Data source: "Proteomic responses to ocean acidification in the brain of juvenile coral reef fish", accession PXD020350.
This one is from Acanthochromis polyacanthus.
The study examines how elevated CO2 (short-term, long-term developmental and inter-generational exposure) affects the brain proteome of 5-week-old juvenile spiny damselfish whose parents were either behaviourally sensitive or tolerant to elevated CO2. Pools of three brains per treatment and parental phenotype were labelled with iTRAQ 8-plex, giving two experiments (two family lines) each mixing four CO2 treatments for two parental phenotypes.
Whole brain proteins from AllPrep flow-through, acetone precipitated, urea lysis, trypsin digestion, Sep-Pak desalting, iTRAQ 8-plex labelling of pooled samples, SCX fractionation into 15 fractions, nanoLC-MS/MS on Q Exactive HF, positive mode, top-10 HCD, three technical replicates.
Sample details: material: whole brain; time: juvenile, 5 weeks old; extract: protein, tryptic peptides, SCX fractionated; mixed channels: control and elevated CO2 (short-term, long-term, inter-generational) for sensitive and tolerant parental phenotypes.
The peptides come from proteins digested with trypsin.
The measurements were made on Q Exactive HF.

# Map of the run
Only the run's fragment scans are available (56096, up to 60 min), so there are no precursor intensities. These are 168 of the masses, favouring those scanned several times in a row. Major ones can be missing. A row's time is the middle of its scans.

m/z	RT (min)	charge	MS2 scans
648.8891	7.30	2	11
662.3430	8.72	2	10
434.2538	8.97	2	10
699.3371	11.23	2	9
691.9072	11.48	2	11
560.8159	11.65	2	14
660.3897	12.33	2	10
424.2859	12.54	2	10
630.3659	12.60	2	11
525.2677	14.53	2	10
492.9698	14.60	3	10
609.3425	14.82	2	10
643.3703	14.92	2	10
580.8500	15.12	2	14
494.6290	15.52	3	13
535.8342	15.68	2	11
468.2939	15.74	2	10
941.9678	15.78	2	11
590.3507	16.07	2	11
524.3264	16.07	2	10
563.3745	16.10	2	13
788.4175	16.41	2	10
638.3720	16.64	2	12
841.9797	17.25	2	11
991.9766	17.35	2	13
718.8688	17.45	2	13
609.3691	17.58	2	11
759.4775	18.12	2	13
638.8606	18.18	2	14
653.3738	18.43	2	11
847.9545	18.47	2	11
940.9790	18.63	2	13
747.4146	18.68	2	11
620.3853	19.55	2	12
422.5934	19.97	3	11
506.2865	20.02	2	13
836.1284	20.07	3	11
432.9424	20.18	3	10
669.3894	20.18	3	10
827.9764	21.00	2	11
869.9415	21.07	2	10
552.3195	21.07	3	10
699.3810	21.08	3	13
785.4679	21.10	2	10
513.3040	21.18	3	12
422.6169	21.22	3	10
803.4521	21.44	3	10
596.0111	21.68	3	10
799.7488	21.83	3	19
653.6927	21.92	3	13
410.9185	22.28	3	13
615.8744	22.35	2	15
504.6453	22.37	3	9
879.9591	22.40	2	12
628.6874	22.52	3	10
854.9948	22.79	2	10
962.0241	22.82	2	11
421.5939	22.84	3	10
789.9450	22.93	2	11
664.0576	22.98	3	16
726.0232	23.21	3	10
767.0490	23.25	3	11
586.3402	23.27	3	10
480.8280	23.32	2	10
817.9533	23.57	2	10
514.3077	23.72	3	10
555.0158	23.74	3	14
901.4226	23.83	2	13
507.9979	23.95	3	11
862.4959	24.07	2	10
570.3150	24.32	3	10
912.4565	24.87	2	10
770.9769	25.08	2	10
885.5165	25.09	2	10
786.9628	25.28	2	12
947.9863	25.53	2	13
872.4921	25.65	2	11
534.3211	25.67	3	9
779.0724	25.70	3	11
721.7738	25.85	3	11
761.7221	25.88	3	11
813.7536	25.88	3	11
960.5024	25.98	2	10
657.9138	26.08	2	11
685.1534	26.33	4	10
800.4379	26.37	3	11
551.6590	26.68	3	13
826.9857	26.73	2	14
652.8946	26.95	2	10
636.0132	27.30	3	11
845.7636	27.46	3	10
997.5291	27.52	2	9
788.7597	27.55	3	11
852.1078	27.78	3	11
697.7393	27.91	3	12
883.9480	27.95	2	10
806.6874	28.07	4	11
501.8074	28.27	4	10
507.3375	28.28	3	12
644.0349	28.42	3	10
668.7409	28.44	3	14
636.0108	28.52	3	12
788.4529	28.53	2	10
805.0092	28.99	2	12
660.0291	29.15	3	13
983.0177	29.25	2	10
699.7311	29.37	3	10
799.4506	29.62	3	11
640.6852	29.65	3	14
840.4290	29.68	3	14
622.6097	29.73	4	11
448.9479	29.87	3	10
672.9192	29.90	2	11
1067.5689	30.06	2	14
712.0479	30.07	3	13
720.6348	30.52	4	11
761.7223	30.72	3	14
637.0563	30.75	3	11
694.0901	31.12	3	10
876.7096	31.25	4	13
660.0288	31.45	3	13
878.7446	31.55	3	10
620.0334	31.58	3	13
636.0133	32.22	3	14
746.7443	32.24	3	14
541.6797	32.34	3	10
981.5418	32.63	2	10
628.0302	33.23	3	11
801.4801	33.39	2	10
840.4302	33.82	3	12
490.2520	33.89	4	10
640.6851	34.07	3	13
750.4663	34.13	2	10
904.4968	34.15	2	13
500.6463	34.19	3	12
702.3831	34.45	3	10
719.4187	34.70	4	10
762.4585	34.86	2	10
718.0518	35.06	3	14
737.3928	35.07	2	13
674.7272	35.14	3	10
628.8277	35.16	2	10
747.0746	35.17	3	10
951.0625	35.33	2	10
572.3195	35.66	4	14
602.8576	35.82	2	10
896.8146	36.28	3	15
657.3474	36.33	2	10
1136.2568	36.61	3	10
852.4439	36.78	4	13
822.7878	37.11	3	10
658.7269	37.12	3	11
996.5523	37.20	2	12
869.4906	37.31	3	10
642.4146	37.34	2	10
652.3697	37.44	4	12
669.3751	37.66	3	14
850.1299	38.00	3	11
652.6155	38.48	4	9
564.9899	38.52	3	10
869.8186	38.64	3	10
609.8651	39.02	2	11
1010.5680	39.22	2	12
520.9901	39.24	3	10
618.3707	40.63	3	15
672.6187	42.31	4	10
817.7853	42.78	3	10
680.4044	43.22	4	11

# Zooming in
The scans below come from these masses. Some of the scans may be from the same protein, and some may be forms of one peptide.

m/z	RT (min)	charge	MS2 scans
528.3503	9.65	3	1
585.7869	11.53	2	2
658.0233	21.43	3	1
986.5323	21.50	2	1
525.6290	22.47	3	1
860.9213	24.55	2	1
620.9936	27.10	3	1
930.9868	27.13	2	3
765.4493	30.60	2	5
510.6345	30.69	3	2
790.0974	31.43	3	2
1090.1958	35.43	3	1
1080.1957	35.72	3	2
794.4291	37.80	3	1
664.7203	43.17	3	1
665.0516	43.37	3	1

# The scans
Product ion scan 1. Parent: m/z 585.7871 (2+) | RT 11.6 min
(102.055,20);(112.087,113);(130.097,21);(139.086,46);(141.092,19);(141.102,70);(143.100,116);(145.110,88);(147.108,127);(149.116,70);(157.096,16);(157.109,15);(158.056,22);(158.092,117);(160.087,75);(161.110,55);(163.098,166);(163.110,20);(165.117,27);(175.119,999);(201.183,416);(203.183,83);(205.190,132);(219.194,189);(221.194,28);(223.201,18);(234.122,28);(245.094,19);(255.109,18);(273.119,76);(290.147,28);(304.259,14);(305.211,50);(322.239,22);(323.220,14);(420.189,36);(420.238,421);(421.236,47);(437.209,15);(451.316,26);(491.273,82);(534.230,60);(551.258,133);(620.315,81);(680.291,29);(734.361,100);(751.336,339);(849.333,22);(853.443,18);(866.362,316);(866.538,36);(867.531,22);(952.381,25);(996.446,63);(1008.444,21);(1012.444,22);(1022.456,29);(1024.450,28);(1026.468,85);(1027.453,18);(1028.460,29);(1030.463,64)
Candidate peptides:
* [iTRAQ8plex]-DAENFDR (confident, 99%)
From: Protein kinase C (A0A3Q1F6X4)
Interpreted peaks: 102.055 immonium E, 112.087 immonium R-NH3, 157.109 y1-H2O, 158.092 y1-NH3, 175.119 y1, 273.119 y2-NH3, 290.147 y2, 305.211 intact tag, 420.189 y3-NH3, 420.238 b1, 437.209 y3, 491.273 b2, 534.230 y4-NH3, 551.258 y4, 620.315 b3, 680.291 y5, 734.361 b4, 751.336 y6, 996.446 b6

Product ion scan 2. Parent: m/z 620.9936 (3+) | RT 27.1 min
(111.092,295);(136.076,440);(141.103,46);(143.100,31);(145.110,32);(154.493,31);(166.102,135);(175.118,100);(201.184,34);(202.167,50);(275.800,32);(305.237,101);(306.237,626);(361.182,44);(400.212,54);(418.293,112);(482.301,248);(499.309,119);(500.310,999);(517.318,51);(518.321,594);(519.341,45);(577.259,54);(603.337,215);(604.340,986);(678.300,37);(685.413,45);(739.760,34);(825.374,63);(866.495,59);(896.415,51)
Candidate peptides:
* [iTRAQ8plex]-ITPSYVAFTSEGER (confident, 99%)
From: Uncharacterized protein (A0A3Q1HQD2)
Interpreted peaks: 136.076 immonium Y, 175.118 y1, 361.182 y3, 418.293 b1, 519.341 b2, 577.259 y5, 678.300 y6, 685.413 b4-H2O, 825.374 y7, 866.495 b5, 896.415 y8

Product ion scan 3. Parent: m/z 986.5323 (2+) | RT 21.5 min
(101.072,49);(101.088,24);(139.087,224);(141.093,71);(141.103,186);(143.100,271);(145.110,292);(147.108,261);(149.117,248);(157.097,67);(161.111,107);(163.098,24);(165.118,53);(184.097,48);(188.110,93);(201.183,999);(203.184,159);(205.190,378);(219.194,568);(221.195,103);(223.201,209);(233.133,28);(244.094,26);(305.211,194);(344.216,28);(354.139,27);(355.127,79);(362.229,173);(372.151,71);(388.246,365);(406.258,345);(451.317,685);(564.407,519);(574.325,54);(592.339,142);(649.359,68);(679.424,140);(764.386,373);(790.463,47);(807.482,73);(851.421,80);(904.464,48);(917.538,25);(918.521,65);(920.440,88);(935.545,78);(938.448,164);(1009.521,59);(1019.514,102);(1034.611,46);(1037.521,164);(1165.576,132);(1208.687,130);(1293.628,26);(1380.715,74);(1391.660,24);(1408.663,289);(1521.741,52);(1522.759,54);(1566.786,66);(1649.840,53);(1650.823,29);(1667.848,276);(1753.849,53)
Candidate peptides:
* [iTRAQ8plex]-TWGDSSVQQDIK[iTRAQ8plex] (confident, 99%)
From: Uncharacterized protein (A0A3Q1HQD2)
Interpreted peaks: 101.072 immonium Q, 244.094 internal QD, 305.211 intact tag, 372.151 internal QQD, 406.258 b1, 451.317 y1, 564.407 y2, 574.325 b2-H2O, 592.339 b2, 649.359 b3, 679.424 y3, 764.386 b4, 790.463 y4-NH3, 807.482 y4, 851.421 b5, 917.538 y5-H2O, 918.521 y5-NH3, 920.440 b6-H2O, 935.545 y5, 938.448 b6, 1009.521 a7, 1019.514 b7-H2O, 1034.611 y6, 1037.521 b7, 1165.576 b8, 1208.687 y8, 1293.628 b9, 1380.715 y10, 1408.663 b10, 1521.741 b11, 1566.786 y11

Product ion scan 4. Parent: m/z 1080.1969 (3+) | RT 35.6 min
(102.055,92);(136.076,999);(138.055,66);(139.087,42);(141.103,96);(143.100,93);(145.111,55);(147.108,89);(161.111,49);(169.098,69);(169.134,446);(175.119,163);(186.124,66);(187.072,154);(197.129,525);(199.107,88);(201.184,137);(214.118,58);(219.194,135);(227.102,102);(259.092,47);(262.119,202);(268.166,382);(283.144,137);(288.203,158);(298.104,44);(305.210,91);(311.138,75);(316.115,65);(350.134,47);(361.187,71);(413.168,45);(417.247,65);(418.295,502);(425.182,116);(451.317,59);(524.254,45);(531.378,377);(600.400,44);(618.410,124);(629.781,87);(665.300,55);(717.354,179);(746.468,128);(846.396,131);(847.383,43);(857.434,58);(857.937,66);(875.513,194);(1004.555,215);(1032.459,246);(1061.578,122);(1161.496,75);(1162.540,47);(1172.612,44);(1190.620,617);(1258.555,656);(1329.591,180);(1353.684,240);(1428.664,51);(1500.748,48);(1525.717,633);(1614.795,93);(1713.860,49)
Candidate peptides:
* [iTRAQ8plex]-LLSQEEGEYFNVPVAPEGEEGNEELR (confident, 99%)
From: Protein kinase C (A0A3Q1F6X4)
Interpreted peaks: 102.055 immonium E, 136.076 immonium Y, 141.103 internal AP-CO, 169.098 internal AP, 169.134 internal VP-CO, 175.119 y1, 186.124 internal NV-CO, 187.072 internal EG, 197.129 internal VP, 199.107 internal PE-CO, 214.118 internal NV, 227.102 internal PE, 259.092 internal EE, 262.119 internal FN, 268.166 internal PVA, 283.144 internal YF-CO, 288.203 y2, 298.104 internal EEG-H2O, 305.210 intact tag, 311.138 internal YF, 316.115 internal EEG, 350.134 internal GEY, 361.187 internal FNV, 413.168 internal PEGE, 417.247 y3, 418.295 b1, 425.182 internal YFN, 524.254 internal YFNV, 531.378 b2, 600.400 b3-H2O, 618.410 b3, 629.781 y11++, 665.300 y12++, 717.354 y6, 746.468 b4, 846.396 y7, 875.513 b5, 1004.555 b6, 1032.459 y9, 1061.578 b7, 1161.496 y10, 1172.612 b8-H2O, 1190.620 b8, 1258.555 y11, 1329.591 y12, 1353.684 b9, 1428.664 y13, 1500.748 b10, 1525.717 y14, 1614.795 b11, 1713.860 b12

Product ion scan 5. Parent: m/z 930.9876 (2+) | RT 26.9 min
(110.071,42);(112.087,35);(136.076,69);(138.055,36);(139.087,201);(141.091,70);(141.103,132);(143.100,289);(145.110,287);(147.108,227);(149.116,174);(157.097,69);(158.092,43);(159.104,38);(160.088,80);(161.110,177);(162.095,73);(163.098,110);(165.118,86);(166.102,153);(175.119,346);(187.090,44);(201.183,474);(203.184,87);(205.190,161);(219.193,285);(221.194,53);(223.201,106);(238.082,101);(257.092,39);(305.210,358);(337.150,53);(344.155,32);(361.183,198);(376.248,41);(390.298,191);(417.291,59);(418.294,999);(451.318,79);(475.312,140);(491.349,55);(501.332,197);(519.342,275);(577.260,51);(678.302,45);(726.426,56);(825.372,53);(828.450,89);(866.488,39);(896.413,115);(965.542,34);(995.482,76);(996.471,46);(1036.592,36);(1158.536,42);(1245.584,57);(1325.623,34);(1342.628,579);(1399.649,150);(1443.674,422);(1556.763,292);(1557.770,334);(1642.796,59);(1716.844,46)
Same neutral mass as scan 2, at another charge and at about the same time. The peaks in common include scan 2's b2, b5, y1, y3, y5, y6, y7 and y8.
Candidate peptides:
* [iTRAQ8plex]-ITPSYVAFTSEGER (confident, 99%)
From: Uncharacterized protein (A0A3Q1HQD2)
Interpreted peaks: 112.087 immonium R-NH3, 136.076 immonium Y, 158.092 y1-NH3, 175.119 y1, 305.210 intact tag, 344.155 y3-NH3, 361.183 y3, 390.298 a1, 418.294 b1, 491.349 a2, 501.332 b2-H2O, 519.342 b2, 577.260 y5, 678.302 y6, 825.372 y7, 866.488 b5, 896.413 y8, 965.542 b6, 995.482 y9, 1036.592 b7, 1158.536 y10, 1245.584 y11, 1325.623 y12-NH3, 1342.628 y12, 1443.674 y13

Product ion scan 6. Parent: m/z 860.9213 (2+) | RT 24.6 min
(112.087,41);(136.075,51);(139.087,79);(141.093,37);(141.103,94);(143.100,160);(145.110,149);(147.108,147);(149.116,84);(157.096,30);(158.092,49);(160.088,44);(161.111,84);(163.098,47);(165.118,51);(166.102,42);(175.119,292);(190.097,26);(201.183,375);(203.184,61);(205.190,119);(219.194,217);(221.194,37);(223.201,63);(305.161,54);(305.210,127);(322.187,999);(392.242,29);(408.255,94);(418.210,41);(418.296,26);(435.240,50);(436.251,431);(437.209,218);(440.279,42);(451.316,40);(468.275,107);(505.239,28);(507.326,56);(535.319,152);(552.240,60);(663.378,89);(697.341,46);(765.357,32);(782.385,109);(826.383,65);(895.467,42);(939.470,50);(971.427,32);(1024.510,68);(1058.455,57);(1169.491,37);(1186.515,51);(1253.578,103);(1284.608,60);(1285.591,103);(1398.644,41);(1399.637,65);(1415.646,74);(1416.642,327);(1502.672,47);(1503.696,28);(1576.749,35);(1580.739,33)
Candidate peptides:
* [iTRAQ8plex]-YGGDEIPYSPYR (fairly confident, 90%)
From: Filamin C, gamma b (actin binding protein 280) (A0A3Q1HD57)
Interpreted peaks: 112.087 immonium R-NH3, 136.075 immonium Y, 158.092 y1-NH3, 175.119 y1, 305.210 intact tag, 418.210 y3-NH3, 440.279 a1, 468.275 b1, 505.239 y4-NH3, 697.341 b4, 765.357 y6-NH3, 782.385 y6, 826.383 b5, 895.467 y7, 939.470 b6, 1024.510 y8, 1253.578 y11

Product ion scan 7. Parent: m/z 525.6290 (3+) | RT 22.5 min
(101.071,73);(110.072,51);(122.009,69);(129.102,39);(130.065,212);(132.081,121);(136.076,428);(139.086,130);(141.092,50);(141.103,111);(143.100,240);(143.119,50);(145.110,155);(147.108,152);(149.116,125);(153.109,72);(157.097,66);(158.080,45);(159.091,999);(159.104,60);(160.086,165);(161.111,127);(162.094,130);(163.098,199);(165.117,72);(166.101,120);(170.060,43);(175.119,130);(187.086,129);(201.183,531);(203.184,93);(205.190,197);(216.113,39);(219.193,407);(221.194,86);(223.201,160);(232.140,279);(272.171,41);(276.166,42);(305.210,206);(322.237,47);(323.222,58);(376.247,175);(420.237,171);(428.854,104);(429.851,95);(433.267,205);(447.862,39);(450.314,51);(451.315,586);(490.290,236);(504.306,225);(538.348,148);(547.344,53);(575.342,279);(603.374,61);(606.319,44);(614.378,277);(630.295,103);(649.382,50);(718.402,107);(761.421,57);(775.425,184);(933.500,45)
Candidate peptides:
* [iTRAQ8plex]-QGIDGWYK[iTRAQ8plex] (fairly confident, 95%)
From: a variant or close relative of Protein kinase C (A0A3Q1F6X4)
Interpreted peaks: 101.071 immonium Q, 136.076 immonium Y, 159.091 immonium W, 305.210 intact tag, 433.267 b1, 451.315 y1, 490.290 b2, 603.374 b3, 614.378 y2, 718.402 b4, 775.425 b5

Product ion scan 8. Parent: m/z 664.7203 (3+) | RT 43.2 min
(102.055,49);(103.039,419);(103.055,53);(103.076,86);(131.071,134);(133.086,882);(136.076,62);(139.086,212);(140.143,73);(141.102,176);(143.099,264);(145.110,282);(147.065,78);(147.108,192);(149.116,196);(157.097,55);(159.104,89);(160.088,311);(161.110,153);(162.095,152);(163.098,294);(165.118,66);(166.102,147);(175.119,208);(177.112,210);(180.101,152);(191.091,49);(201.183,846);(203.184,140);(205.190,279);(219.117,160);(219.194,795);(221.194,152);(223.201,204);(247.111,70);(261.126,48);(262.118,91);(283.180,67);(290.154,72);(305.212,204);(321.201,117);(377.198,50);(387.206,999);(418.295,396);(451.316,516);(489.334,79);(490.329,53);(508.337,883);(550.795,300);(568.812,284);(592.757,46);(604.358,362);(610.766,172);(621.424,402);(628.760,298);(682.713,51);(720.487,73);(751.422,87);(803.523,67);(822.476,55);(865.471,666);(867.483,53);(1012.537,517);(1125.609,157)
Candidate peptides:
* [iTRAQ8plex]-LADFNFLM[Oxidation]VLGK[iTRAQ8plex] (confident, 99%)
From: Protein kinase C (A0A3Q1F6X4)
Interpreted peaks: 305.212 intact tag, 418.295 b1, 451.316 y1, 489.334 b2, 490.329 y2-H2O, 508.337 y2, 604.358 b3, 621.424 y3, 720.487 y4, 751.422 b4, 803.523 y5-CH4SO, 865.471 b5, 1012.537 b6, 1125.609 b7

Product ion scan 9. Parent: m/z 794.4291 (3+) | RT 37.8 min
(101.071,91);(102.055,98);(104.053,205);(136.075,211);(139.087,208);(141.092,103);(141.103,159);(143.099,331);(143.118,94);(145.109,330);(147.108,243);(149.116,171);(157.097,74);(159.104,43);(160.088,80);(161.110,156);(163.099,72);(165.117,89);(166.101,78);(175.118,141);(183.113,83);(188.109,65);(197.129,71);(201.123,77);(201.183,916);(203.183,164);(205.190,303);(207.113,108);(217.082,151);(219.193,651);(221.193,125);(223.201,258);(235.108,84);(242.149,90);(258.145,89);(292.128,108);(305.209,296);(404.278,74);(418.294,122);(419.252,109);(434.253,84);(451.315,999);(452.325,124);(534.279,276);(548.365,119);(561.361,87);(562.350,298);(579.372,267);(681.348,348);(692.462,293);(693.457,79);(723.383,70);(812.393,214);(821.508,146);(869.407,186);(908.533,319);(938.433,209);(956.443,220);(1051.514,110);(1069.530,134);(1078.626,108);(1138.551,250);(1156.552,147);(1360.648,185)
Candidate peptides:
* [iTRAQ8plex]-NDFMGSLSFGISELQK[iTRAQ8plex] (confident, 99%)
From: Protein kinase C (A0A3Q1F6X4)
Interpreted peaks: 101.071 immonium Q, 102.055 immonium E, 104.053 immonium M, 183.113 internal SL-H2O, 201.123 internal SL, 207.113 internal SF-CO, 217.082 internal SE, 235.108 internal SF, 242.149 internal LQ, 258.145 internal GSL, 292.128 internal SFG, 305.209 intact tag, 419.252 b1, 451.315 y1, 534.279 b2, 561.361 y2-H2O, 562.350 y2-NH3, 579.372 y2, 681.348 b3, 692.462 y3, 812.393 b4, 821.508 y4, 869.407 b5, 908.533 y5, 938.433 b6-H2O, 956.443 b6, 1051.514 b7-H2O, 1069.530 b7, 1078.626 y7, 1138.551 b8-H2O, 1156.552 b8, 1360.648 b10

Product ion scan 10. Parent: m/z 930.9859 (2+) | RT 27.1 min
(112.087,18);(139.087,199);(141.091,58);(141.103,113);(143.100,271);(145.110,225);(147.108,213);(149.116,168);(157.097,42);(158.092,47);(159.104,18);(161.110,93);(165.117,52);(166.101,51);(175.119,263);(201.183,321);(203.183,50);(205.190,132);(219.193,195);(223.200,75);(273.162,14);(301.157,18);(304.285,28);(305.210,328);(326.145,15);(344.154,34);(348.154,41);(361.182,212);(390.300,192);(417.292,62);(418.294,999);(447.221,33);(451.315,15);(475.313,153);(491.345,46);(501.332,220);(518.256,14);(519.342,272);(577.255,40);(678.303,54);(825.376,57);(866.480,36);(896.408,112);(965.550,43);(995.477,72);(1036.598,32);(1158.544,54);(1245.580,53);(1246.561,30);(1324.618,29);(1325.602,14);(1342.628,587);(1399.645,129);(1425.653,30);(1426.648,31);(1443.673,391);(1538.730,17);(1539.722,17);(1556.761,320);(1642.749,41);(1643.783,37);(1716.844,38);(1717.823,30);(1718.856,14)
Same neutral mass as scan 2, at another charge and at about the same time. The peaks in common include that scan's b2, b5, y1, y3, y5, y6, y7 and y8.
Candidate peptides:
* [iTRAQ8plex]-ITPSYVAFTSEGER (confident, 99%)
From: Uncharacterized protein (A0A3Q1HQD2)
Interpreted peaks: 112.087 immonium R-NH3, 158.092 y1-NH3, 175.119 y1, 305.210 intact tag, 344.154 y3-NH3, 348.154 internal PSY, 361.182 y3, 390.300 a1, 418.294 b1, 447.221 internal PSYV, 491.345 a2, 501.332 b2-H2O, 518.256 internal PSYVA, 519.342 b2, 577.255 y5, 678.303 y6, 825.376 y7, 866.480 b5, 896.408 y8, 965.550 b6, 995.477 y9, 1036.598 b7, 1158.544 y10, 1245.580 y11, 1324.618 y12-H2O, 1325.602 y12-NH3, 1342.628 y12, 1425.653 y13-H2O, 1426.648 y13-NH3, 1443.673 y13

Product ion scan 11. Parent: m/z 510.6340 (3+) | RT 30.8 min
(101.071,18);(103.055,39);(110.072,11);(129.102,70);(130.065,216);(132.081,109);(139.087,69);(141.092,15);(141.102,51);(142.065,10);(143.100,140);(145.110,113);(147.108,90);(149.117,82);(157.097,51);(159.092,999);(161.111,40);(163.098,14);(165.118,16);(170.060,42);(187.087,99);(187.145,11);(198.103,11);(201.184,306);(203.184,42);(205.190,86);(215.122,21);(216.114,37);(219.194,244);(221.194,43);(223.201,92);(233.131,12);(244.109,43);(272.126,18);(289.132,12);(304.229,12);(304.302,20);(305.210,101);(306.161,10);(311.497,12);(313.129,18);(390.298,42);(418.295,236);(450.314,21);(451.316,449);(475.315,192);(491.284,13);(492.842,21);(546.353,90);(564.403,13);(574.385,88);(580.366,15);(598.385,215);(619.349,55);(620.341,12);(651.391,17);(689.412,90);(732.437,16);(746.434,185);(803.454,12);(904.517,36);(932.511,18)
Candidate peptides:
* [iTRAQ8plex]-LGVDGWFK[iTRAQ8plex] (confident, 99%)
From: Protein kinase C (A0A3Q1F6X4)
Interpreted peaks: 129.102 internal GV-CO, 157.097 internal GV, 159.092 immonium W, 216.114 internal GW-CO, 244.109 internal GW, 272.126 internal GVD, 305.210 intact tag, 390.298 a1, 418.295 b1, 451.316 y1, 475.315 b2, 574.385 b3, 598.385 y2, 689.412 b4, 746.434 b5, 904.517 a6, 932.511 b6

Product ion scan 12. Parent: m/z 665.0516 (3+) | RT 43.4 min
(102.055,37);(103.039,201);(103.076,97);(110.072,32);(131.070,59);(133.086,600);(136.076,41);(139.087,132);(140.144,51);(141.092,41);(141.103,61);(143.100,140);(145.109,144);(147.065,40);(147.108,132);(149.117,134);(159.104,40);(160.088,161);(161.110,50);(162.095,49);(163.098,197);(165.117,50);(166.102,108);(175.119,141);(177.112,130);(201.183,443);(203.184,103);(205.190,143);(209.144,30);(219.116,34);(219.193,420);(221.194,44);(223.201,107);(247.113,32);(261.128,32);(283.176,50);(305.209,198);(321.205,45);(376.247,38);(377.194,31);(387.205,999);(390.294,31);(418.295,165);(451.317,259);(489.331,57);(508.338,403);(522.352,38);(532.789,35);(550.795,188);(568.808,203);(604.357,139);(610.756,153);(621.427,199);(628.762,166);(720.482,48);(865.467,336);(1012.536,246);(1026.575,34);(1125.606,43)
Candidate peptides:
* [iTRAQ8plex]-LADFNFLM[Oxidation]VLGK[iTRAQ8plex] selected as M+1 (confident, 99%)
From: Protein kinase C (A0A3Q1F6X4)
Interpreted peaks: 305.209 intact tag, 418.295 b1, 451.317 y1, 489.331 b2, 508.338 y2, 604.357 b3, 720.482 y4, 865.467 b5, 1012.536 b6

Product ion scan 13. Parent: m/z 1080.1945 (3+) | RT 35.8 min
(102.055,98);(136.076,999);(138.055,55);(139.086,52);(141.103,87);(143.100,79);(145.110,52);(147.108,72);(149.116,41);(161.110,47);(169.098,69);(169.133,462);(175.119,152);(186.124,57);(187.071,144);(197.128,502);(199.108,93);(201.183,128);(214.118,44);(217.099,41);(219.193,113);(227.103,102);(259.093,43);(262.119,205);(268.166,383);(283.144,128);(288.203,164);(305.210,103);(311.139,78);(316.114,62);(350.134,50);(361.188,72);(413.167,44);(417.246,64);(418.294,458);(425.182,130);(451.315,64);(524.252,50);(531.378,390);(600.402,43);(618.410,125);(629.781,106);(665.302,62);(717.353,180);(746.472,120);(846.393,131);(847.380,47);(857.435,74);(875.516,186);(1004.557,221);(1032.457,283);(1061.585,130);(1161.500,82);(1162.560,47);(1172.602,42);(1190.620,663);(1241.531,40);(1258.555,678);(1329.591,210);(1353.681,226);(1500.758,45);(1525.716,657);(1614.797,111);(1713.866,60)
The same precursor as scan 4 and at about the same time. Recurring here: that scan's y7, y9, y10, y11, y11++, y12, y12++ and y14.
Candidate peptides:
* [iTRAQ8plex]-LLSQEEGEYFNVPVAPEGEEGNEELR (confident, 99%)
From: Protein kinase C (A0A3Q1F6X4)
Interpreted peaks: 102.055 immonium E, 136.076 immonium Y, 141.103 internal AP-CO, 169.098 internal AP, 169.133 internal VP-CO, 175.119 y1, 186.124 internal NV-CO, 187.071 internal EG, 197.128 internal VP, 199.108 internal PE-CO, 214.118 internal NV, 227.103 internal PE, 259.093 internal EE, 262.119 internal FN, 268.166 internal PVA, 283.144 internal YF-CO, 288.203 y2, 305.210 intact tag, 311.139 internal YF, 316.114 internal EEG, 350.134 internal GEY, 361.188 internal FNV, 413.167 internal PEGE, 417.246 y3, 418.294 b1, 425.182 internal YFN, 524.252 internal YFNV, 531.378 b2, 600.402 b3-H2O, 618.410 b3, 629.781 y11++, 665.302 y12++, 717.353 y6, 746.472 b4, 846.393 y7, 875.516 b5, 1004.557 b6, 1032.457 y9, 1061.585 b7, 1161.500 y10, 1172.602 b8-H2O, 1190.620 b8, 1241.531 y11-NH3, 1258.555 y11, 1329.591 y12, 1353.681 b9, 1500.758 b10, 1525.716 y14, 1614.797 b11, 1713.866 b12

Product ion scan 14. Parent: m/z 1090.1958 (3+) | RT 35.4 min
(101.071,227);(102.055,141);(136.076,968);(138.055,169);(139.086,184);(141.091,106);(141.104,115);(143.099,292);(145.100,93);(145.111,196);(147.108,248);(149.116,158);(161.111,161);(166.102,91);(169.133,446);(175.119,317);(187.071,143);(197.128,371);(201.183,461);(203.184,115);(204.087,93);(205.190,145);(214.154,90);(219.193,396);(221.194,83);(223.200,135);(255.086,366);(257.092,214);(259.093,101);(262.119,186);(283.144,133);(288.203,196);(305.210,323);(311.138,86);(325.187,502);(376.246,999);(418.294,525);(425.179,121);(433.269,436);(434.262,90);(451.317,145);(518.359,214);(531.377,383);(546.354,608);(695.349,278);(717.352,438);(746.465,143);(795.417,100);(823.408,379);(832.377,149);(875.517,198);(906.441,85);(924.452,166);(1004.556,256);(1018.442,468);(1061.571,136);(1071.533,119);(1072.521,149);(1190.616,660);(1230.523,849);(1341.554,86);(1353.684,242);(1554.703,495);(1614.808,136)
Candidate peptides:
* [iTRAQ8plex]-LLSQEEGEYFNVPVQPDGEDGNEELR selected as M+1 (confident, 98%)
From: a variant or close relative of Protein kinase C (A0A3Q1F6X4)
Interpreted peaks: 101.071 immonium Q, 102.055 immonium E, 136.076 immonium Y, 175.119 y1, 288.203 y2, 305.210 intact tag, 325.187 internal PVQ, 418.294 b1, 425.179 internal YFN, 531.377 b2, 717.352 y6, 746.465 b4, 832.377 y7, 875.517 b5, 1004.556 b6, 1018.442 y9, 1061.571 b7, 1190.616 b8, 1230.523 y11, 1341.554 y12-NH3, 1353.684 b9, 1554.703 y14, 1614.808 b11

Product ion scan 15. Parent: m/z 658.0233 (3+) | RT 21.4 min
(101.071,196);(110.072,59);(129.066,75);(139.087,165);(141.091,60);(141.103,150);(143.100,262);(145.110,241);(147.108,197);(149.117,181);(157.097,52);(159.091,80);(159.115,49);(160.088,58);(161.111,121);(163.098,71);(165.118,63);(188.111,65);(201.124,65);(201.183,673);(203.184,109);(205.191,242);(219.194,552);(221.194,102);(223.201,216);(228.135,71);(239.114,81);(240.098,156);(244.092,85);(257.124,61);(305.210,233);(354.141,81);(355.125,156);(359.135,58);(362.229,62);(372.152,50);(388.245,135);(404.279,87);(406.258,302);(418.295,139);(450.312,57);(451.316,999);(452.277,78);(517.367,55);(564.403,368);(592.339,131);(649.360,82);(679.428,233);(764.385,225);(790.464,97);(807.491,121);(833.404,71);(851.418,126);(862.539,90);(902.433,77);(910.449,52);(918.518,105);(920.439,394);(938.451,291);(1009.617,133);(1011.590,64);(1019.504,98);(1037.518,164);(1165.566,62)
Same neutral mass as scan 3, in a different charge state and at about the same time. The peaks in common include that scan's b5, b6, b7, b8, y1, y2, y3 and y4.
Candidate peptides:
* [iTRAQ8plex]-TWGDSSVQQDIK[iTRAQ8plex] (confident, 99%)
From: Uncharacterized protein (A0A3Q1HQD2)
Interpreted peaks: 101.071 immonium Q, 159.091 immonium W, 305.210 intact tag, 359.135 internal WGD, 372.152 internal QQD, 406.258 b1, 451.316 y1, 564.403 y2, 592.339 b2, 649.360 b3, 679.428 y3, 764.385 b4, 790.464 y4-NH3, 807.491 y4, 833.404 b5-H2O, 851.418 b5, 910.449 a6, 918.518 y5-NH3, 920.439 b6-H2O, 938.451 b6, 1019.504 b7-H2O, 1037.518 b7, 1165.566 b8

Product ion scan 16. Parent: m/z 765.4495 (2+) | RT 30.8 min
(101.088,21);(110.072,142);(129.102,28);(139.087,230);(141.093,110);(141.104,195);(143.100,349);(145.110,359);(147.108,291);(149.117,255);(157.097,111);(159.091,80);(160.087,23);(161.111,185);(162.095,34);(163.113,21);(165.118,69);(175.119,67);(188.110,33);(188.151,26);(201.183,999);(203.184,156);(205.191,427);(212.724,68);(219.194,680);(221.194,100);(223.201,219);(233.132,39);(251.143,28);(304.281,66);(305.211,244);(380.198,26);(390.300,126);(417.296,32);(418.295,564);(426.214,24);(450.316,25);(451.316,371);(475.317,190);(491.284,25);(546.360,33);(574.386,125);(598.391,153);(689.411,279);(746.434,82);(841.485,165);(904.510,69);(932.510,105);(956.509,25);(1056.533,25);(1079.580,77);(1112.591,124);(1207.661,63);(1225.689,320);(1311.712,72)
The same neutral mass as scan 11, in a different charge state and at about the same time. Shared peaks include scan 11's b1, b2, b3, b4, b5, b6, y1 and y2.
Candidate peptides:
* [iTRAQ8plex]-LGVDGWFK[iTRAQ8plex] (confident, 99%)
From: Protein kinase C (A0A3Q1F6X4)
Interpreted peaks: 159.091 immonium W, 305.211 intact tag, 390.300 a1, 418.295 b1, 451.316 y1, 475.317 b2, 574.386 b3, 598.391 y2, 689.411 b4, 746.434 b5, 841.485 y4, 932.510 b6, 956.509 y5, 1079.580 b7, 1112.591 y7

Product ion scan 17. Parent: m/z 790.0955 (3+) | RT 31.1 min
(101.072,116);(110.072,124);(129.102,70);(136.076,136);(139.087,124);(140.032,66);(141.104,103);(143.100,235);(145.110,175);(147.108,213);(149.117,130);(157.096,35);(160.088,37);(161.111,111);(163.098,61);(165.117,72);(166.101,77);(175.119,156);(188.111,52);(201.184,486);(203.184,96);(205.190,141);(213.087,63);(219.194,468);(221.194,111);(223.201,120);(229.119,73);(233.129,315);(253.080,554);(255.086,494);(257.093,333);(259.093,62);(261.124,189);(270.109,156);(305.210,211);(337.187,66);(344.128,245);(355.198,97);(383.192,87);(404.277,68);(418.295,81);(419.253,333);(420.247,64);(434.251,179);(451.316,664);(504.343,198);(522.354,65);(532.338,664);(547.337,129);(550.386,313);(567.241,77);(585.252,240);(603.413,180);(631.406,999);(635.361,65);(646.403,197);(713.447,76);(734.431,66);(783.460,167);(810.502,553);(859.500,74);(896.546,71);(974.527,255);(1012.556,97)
Candidate peptides:
* [iTRAQ8plex]-NLVPMDPN[Deamidated]GLSDPYVK[iTRAQ8plex] (leaning, 80%)
* [iTRAQ8plex]-NLVPMDPNGLSDPYVK[iTRAQ8plex] selected as M+1 (doubtful, 10%)
From: Protein kinase C (A0A3Q1F6X4)
Interpreted peaks (top candidate): 136.076 immonium Y, 270.109 internal PN[Deamidated]G, 305.210 intact tag, 344.128 internal PMD, 383.192 internal PN[Deamidated]GL, 419.253 b1, 451.316 y1, 504.343 a2, 532.338 b2, 550.386 y2, 585.252 internal PN[Deamidated]GLSD, 603.413 a3, 631.406 b3, 713.447 y3, 810.502 y4, 859.500 b5, 974.527 b6, 1012.556 y6

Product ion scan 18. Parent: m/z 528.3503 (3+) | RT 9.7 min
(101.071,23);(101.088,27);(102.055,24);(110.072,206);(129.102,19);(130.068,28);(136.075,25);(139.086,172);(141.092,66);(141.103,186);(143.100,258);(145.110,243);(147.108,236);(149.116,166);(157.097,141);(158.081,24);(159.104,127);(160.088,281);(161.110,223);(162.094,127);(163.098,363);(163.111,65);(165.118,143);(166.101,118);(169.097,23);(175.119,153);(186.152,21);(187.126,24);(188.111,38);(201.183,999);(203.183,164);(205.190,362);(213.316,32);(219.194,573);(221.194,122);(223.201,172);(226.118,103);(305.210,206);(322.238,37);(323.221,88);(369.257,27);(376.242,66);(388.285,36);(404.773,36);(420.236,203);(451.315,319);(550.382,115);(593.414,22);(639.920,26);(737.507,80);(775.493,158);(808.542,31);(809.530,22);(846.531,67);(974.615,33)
Candidate peptides: none found

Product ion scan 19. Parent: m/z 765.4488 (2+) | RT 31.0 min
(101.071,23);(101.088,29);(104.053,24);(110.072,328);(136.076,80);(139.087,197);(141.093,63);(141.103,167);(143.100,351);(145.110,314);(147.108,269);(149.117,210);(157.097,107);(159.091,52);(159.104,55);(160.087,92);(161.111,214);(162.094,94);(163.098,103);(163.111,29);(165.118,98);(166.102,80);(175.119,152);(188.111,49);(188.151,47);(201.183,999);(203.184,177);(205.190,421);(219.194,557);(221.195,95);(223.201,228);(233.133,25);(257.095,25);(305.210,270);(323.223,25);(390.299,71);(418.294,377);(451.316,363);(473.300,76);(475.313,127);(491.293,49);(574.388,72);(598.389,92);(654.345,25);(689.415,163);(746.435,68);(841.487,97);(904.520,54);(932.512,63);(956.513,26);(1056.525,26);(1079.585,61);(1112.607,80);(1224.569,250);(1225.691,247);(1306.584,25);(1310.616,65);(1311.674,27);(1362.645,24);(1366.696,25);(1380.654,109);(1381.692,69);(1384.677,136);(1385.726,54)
Same precursor as scan 16 and at about the same time. Shared peaks include scan 16's b5, b6, b7, y1, y2, y4, y5 and y7.
Candidate peptides:
* [iTRAQ8plex]-LGVDGWFK[iTRAQ8plex] (confident, 99%)
From: Protein kinase C (A0A3Q1F6X4)
Interpreted peaks: 159.091 immonium W, 305.210 intact tag, 390.299 a1, 418.294 b1, 451.316 y1, 475.313 b2, 574.388 b3, 598.389 y2, 689.415 b4, 746.435 b5, 841.487 y4, 904.520 a6, 932.512 b6, 956.513 y5, 1079.585 b7, 1112.607 y7

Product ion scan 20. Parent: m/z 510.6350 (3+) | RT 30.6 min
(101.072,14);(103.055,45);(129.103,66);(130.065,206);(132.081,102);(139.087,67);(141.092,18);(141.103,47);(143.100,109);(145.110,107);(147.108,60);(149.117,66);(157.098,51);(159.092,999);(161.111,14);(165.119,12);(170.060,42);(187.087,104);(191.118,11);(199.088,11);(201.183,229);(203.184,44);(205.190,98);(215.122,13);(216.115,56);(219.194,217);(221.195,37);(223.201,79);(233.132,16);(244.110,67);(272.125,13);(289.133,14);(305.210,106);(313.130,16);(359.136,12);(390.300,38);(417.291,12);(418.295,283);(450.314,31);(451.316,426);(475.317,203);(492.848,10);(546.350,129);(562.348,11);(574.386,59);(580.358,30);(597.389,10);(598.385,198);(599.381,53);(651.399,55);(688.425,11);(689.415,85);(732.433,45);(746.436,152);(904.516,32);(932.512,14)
The same neutral mass as scan 19, at another charge and at about the same time. Shared peaks include scan 19's b1, b2, b3, b4, b5, b6, y1 and y2.
Candidate peptides:
* [iTRAQ8plex]-LGVDGWFK[iTRAQ8plex] (confident, 99%)
From: Protein kinase C (A0A3Q1F6X4)
Interpreted peaks: 129.103 internal GV-CO, 157.098 internal GV, 159.092 immonium W, 272.125 internal GVD, 305.210 intact tag, 359.136 internal DGW, 390.300 a1, 418.295 b1, 451.316 y1, 475.317 b2, 574.386 b3, 598.385 y2, 689.415 b4, 746.436 b5, 904.516 a6, 932.512 b6

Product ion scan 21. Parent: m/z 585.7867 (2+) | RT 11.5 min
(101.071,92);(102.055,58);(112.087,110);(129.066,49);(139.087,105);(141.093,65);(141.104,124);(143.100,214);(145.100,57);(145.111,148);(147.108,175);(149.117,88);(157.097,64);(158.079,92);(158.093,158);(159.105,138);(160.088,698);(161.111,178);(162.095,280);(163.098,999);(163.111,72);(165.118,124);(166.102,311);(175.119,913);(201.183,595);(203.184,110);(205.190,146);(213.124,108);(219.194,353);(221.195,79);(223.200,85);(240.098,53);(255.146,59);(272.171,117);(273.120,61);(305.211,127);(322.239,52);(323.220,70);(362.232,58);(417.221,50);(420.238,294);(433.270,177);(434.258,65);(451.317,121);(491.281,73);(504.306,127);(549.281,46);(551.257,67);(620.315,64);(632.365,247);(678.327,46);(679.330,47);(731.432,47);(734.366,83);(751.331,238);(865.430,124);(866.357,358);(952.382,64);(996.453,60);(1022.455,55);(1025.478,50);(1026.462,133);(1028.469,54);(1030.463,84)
The same precursor as scan 1 and at about the same time. Shared peaks include scan 1's b1, b2, b3, b4, b6, y1, y4 and y6.
Candidate peptides:
* [iTRAQ8plex]-DAENFDR (fairly confident, 95%)
From: Protein kinase C (A0A3Q1F6X4)
Interpreted peaks: 102.055 immonium E, 112.087 immonium R-NH3, 158.093 y1-NH3, 175.119 y1, 273.120 y2-NH3, 305.211 intact tag, 420.238 b1, 491.281 b2, 551.257 y4, 620.315 b3, 734.366 b4, 751.331 y6, 996.453 b6

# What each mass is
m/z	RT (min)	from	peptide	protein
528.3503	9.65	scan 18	no label	-
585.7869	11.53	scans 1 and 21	[iTRAQ8plex]-DAENFDR	Protein kinase C (A0A3Q1F6X4)
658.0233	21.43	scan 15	[iTRAQ8plex]-TWGDSSVQQDIK[iTRAQ8plex]	Uncharacterized protein (A0A3Q1HQD2)
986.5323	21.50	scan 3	[iTRAQ8plex]-TWGDSSVQQDIK[iTRAQ8plex]	Uncharacterized protein (A0A3Q1HQD2)
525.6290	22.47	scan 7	[iTRAQ8plex]-QGIDGWYK[iTRAQ8plex]	a variant or close relative of Protein kinase C (A0A3Q1F6X4)
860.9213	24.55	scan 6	[iTRAQ8plex]-YGGDEIPYSPYR	Filamin C, gamma b (actin binding protein 280) (A0A3Q1HD57)
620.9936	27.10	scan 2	[iTRAQ8plex]-ITPSYVAFTSEGER	Uncharacterized protein (A0A3Q1HQD2)
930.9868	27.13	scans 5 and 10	[iTRAQ8plex]-ITPSYVAFTSEGER	Uncharacterized protein (A0A3Q1HQD2)
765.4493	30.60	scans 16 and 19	[iTRAQ8plex]-LGVDGWFK[iTRAQ8plex]	Protein kinase C (A0A3Q1F6X4)
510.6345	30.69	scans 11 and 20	[iTRAQ8plex]-LGVDGWFK[iTRAQ8plex]	Protein kinase C (A0A3Q1F6X4)
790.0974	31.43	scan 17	[iTRAQ8plex]-NLVPMDPN[Deamidated]GLSDPYVK[iTRAQ8plex] (uncertain)	Protein kinase C (A0A3Q1F6X4)
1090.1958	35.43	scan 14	[iTRAQ8plex]-LLSQEEGEYFNVPVQPDGEDGNEELR selected as M+1	a variant or close relative of Protein kinase C (A0A3Q1F6X4)
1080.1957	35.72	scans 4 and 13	[iTRAQ8plex]-LLSQEEGEYFNVPVAPEGEEGNEELR	Protein kinase C (A0A3Q1F6X4)
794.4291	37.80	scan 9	[iTRAQ8plex]-NDFMGSLSFGISELQK[iTRAQ8plex]	Protein kinase C (A0A3Q1F6X4)
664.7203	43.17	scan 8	[iTRAQ8plex]-LADFNFLM[Oxidation]VLGK[iTRAQ8plex]	Protein kinase C (A0A3Q1F6X4)
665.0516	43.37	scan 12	[iTRAQ8plex]-LADFNFLM[Oxidation]VLGK[iTRAQ8plex] selected as M+1	Protein kinase C (A0A3Q1F6X4)

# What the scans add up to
- Scans 1, 4, 7, 8, 9, 11, 12, 13, 14, 16, 17, 19, 20 and 21: 8 peptides of Protein kinase C (A0A3Q1F6X4) or of its close relatives.
- Scans 2, 3, 5, 10 and 15: 2 peptides of Uncharacterized protein (A0A3Q1HQD2). These scans cover residues 78-91 and 119-130 of its 141 residues.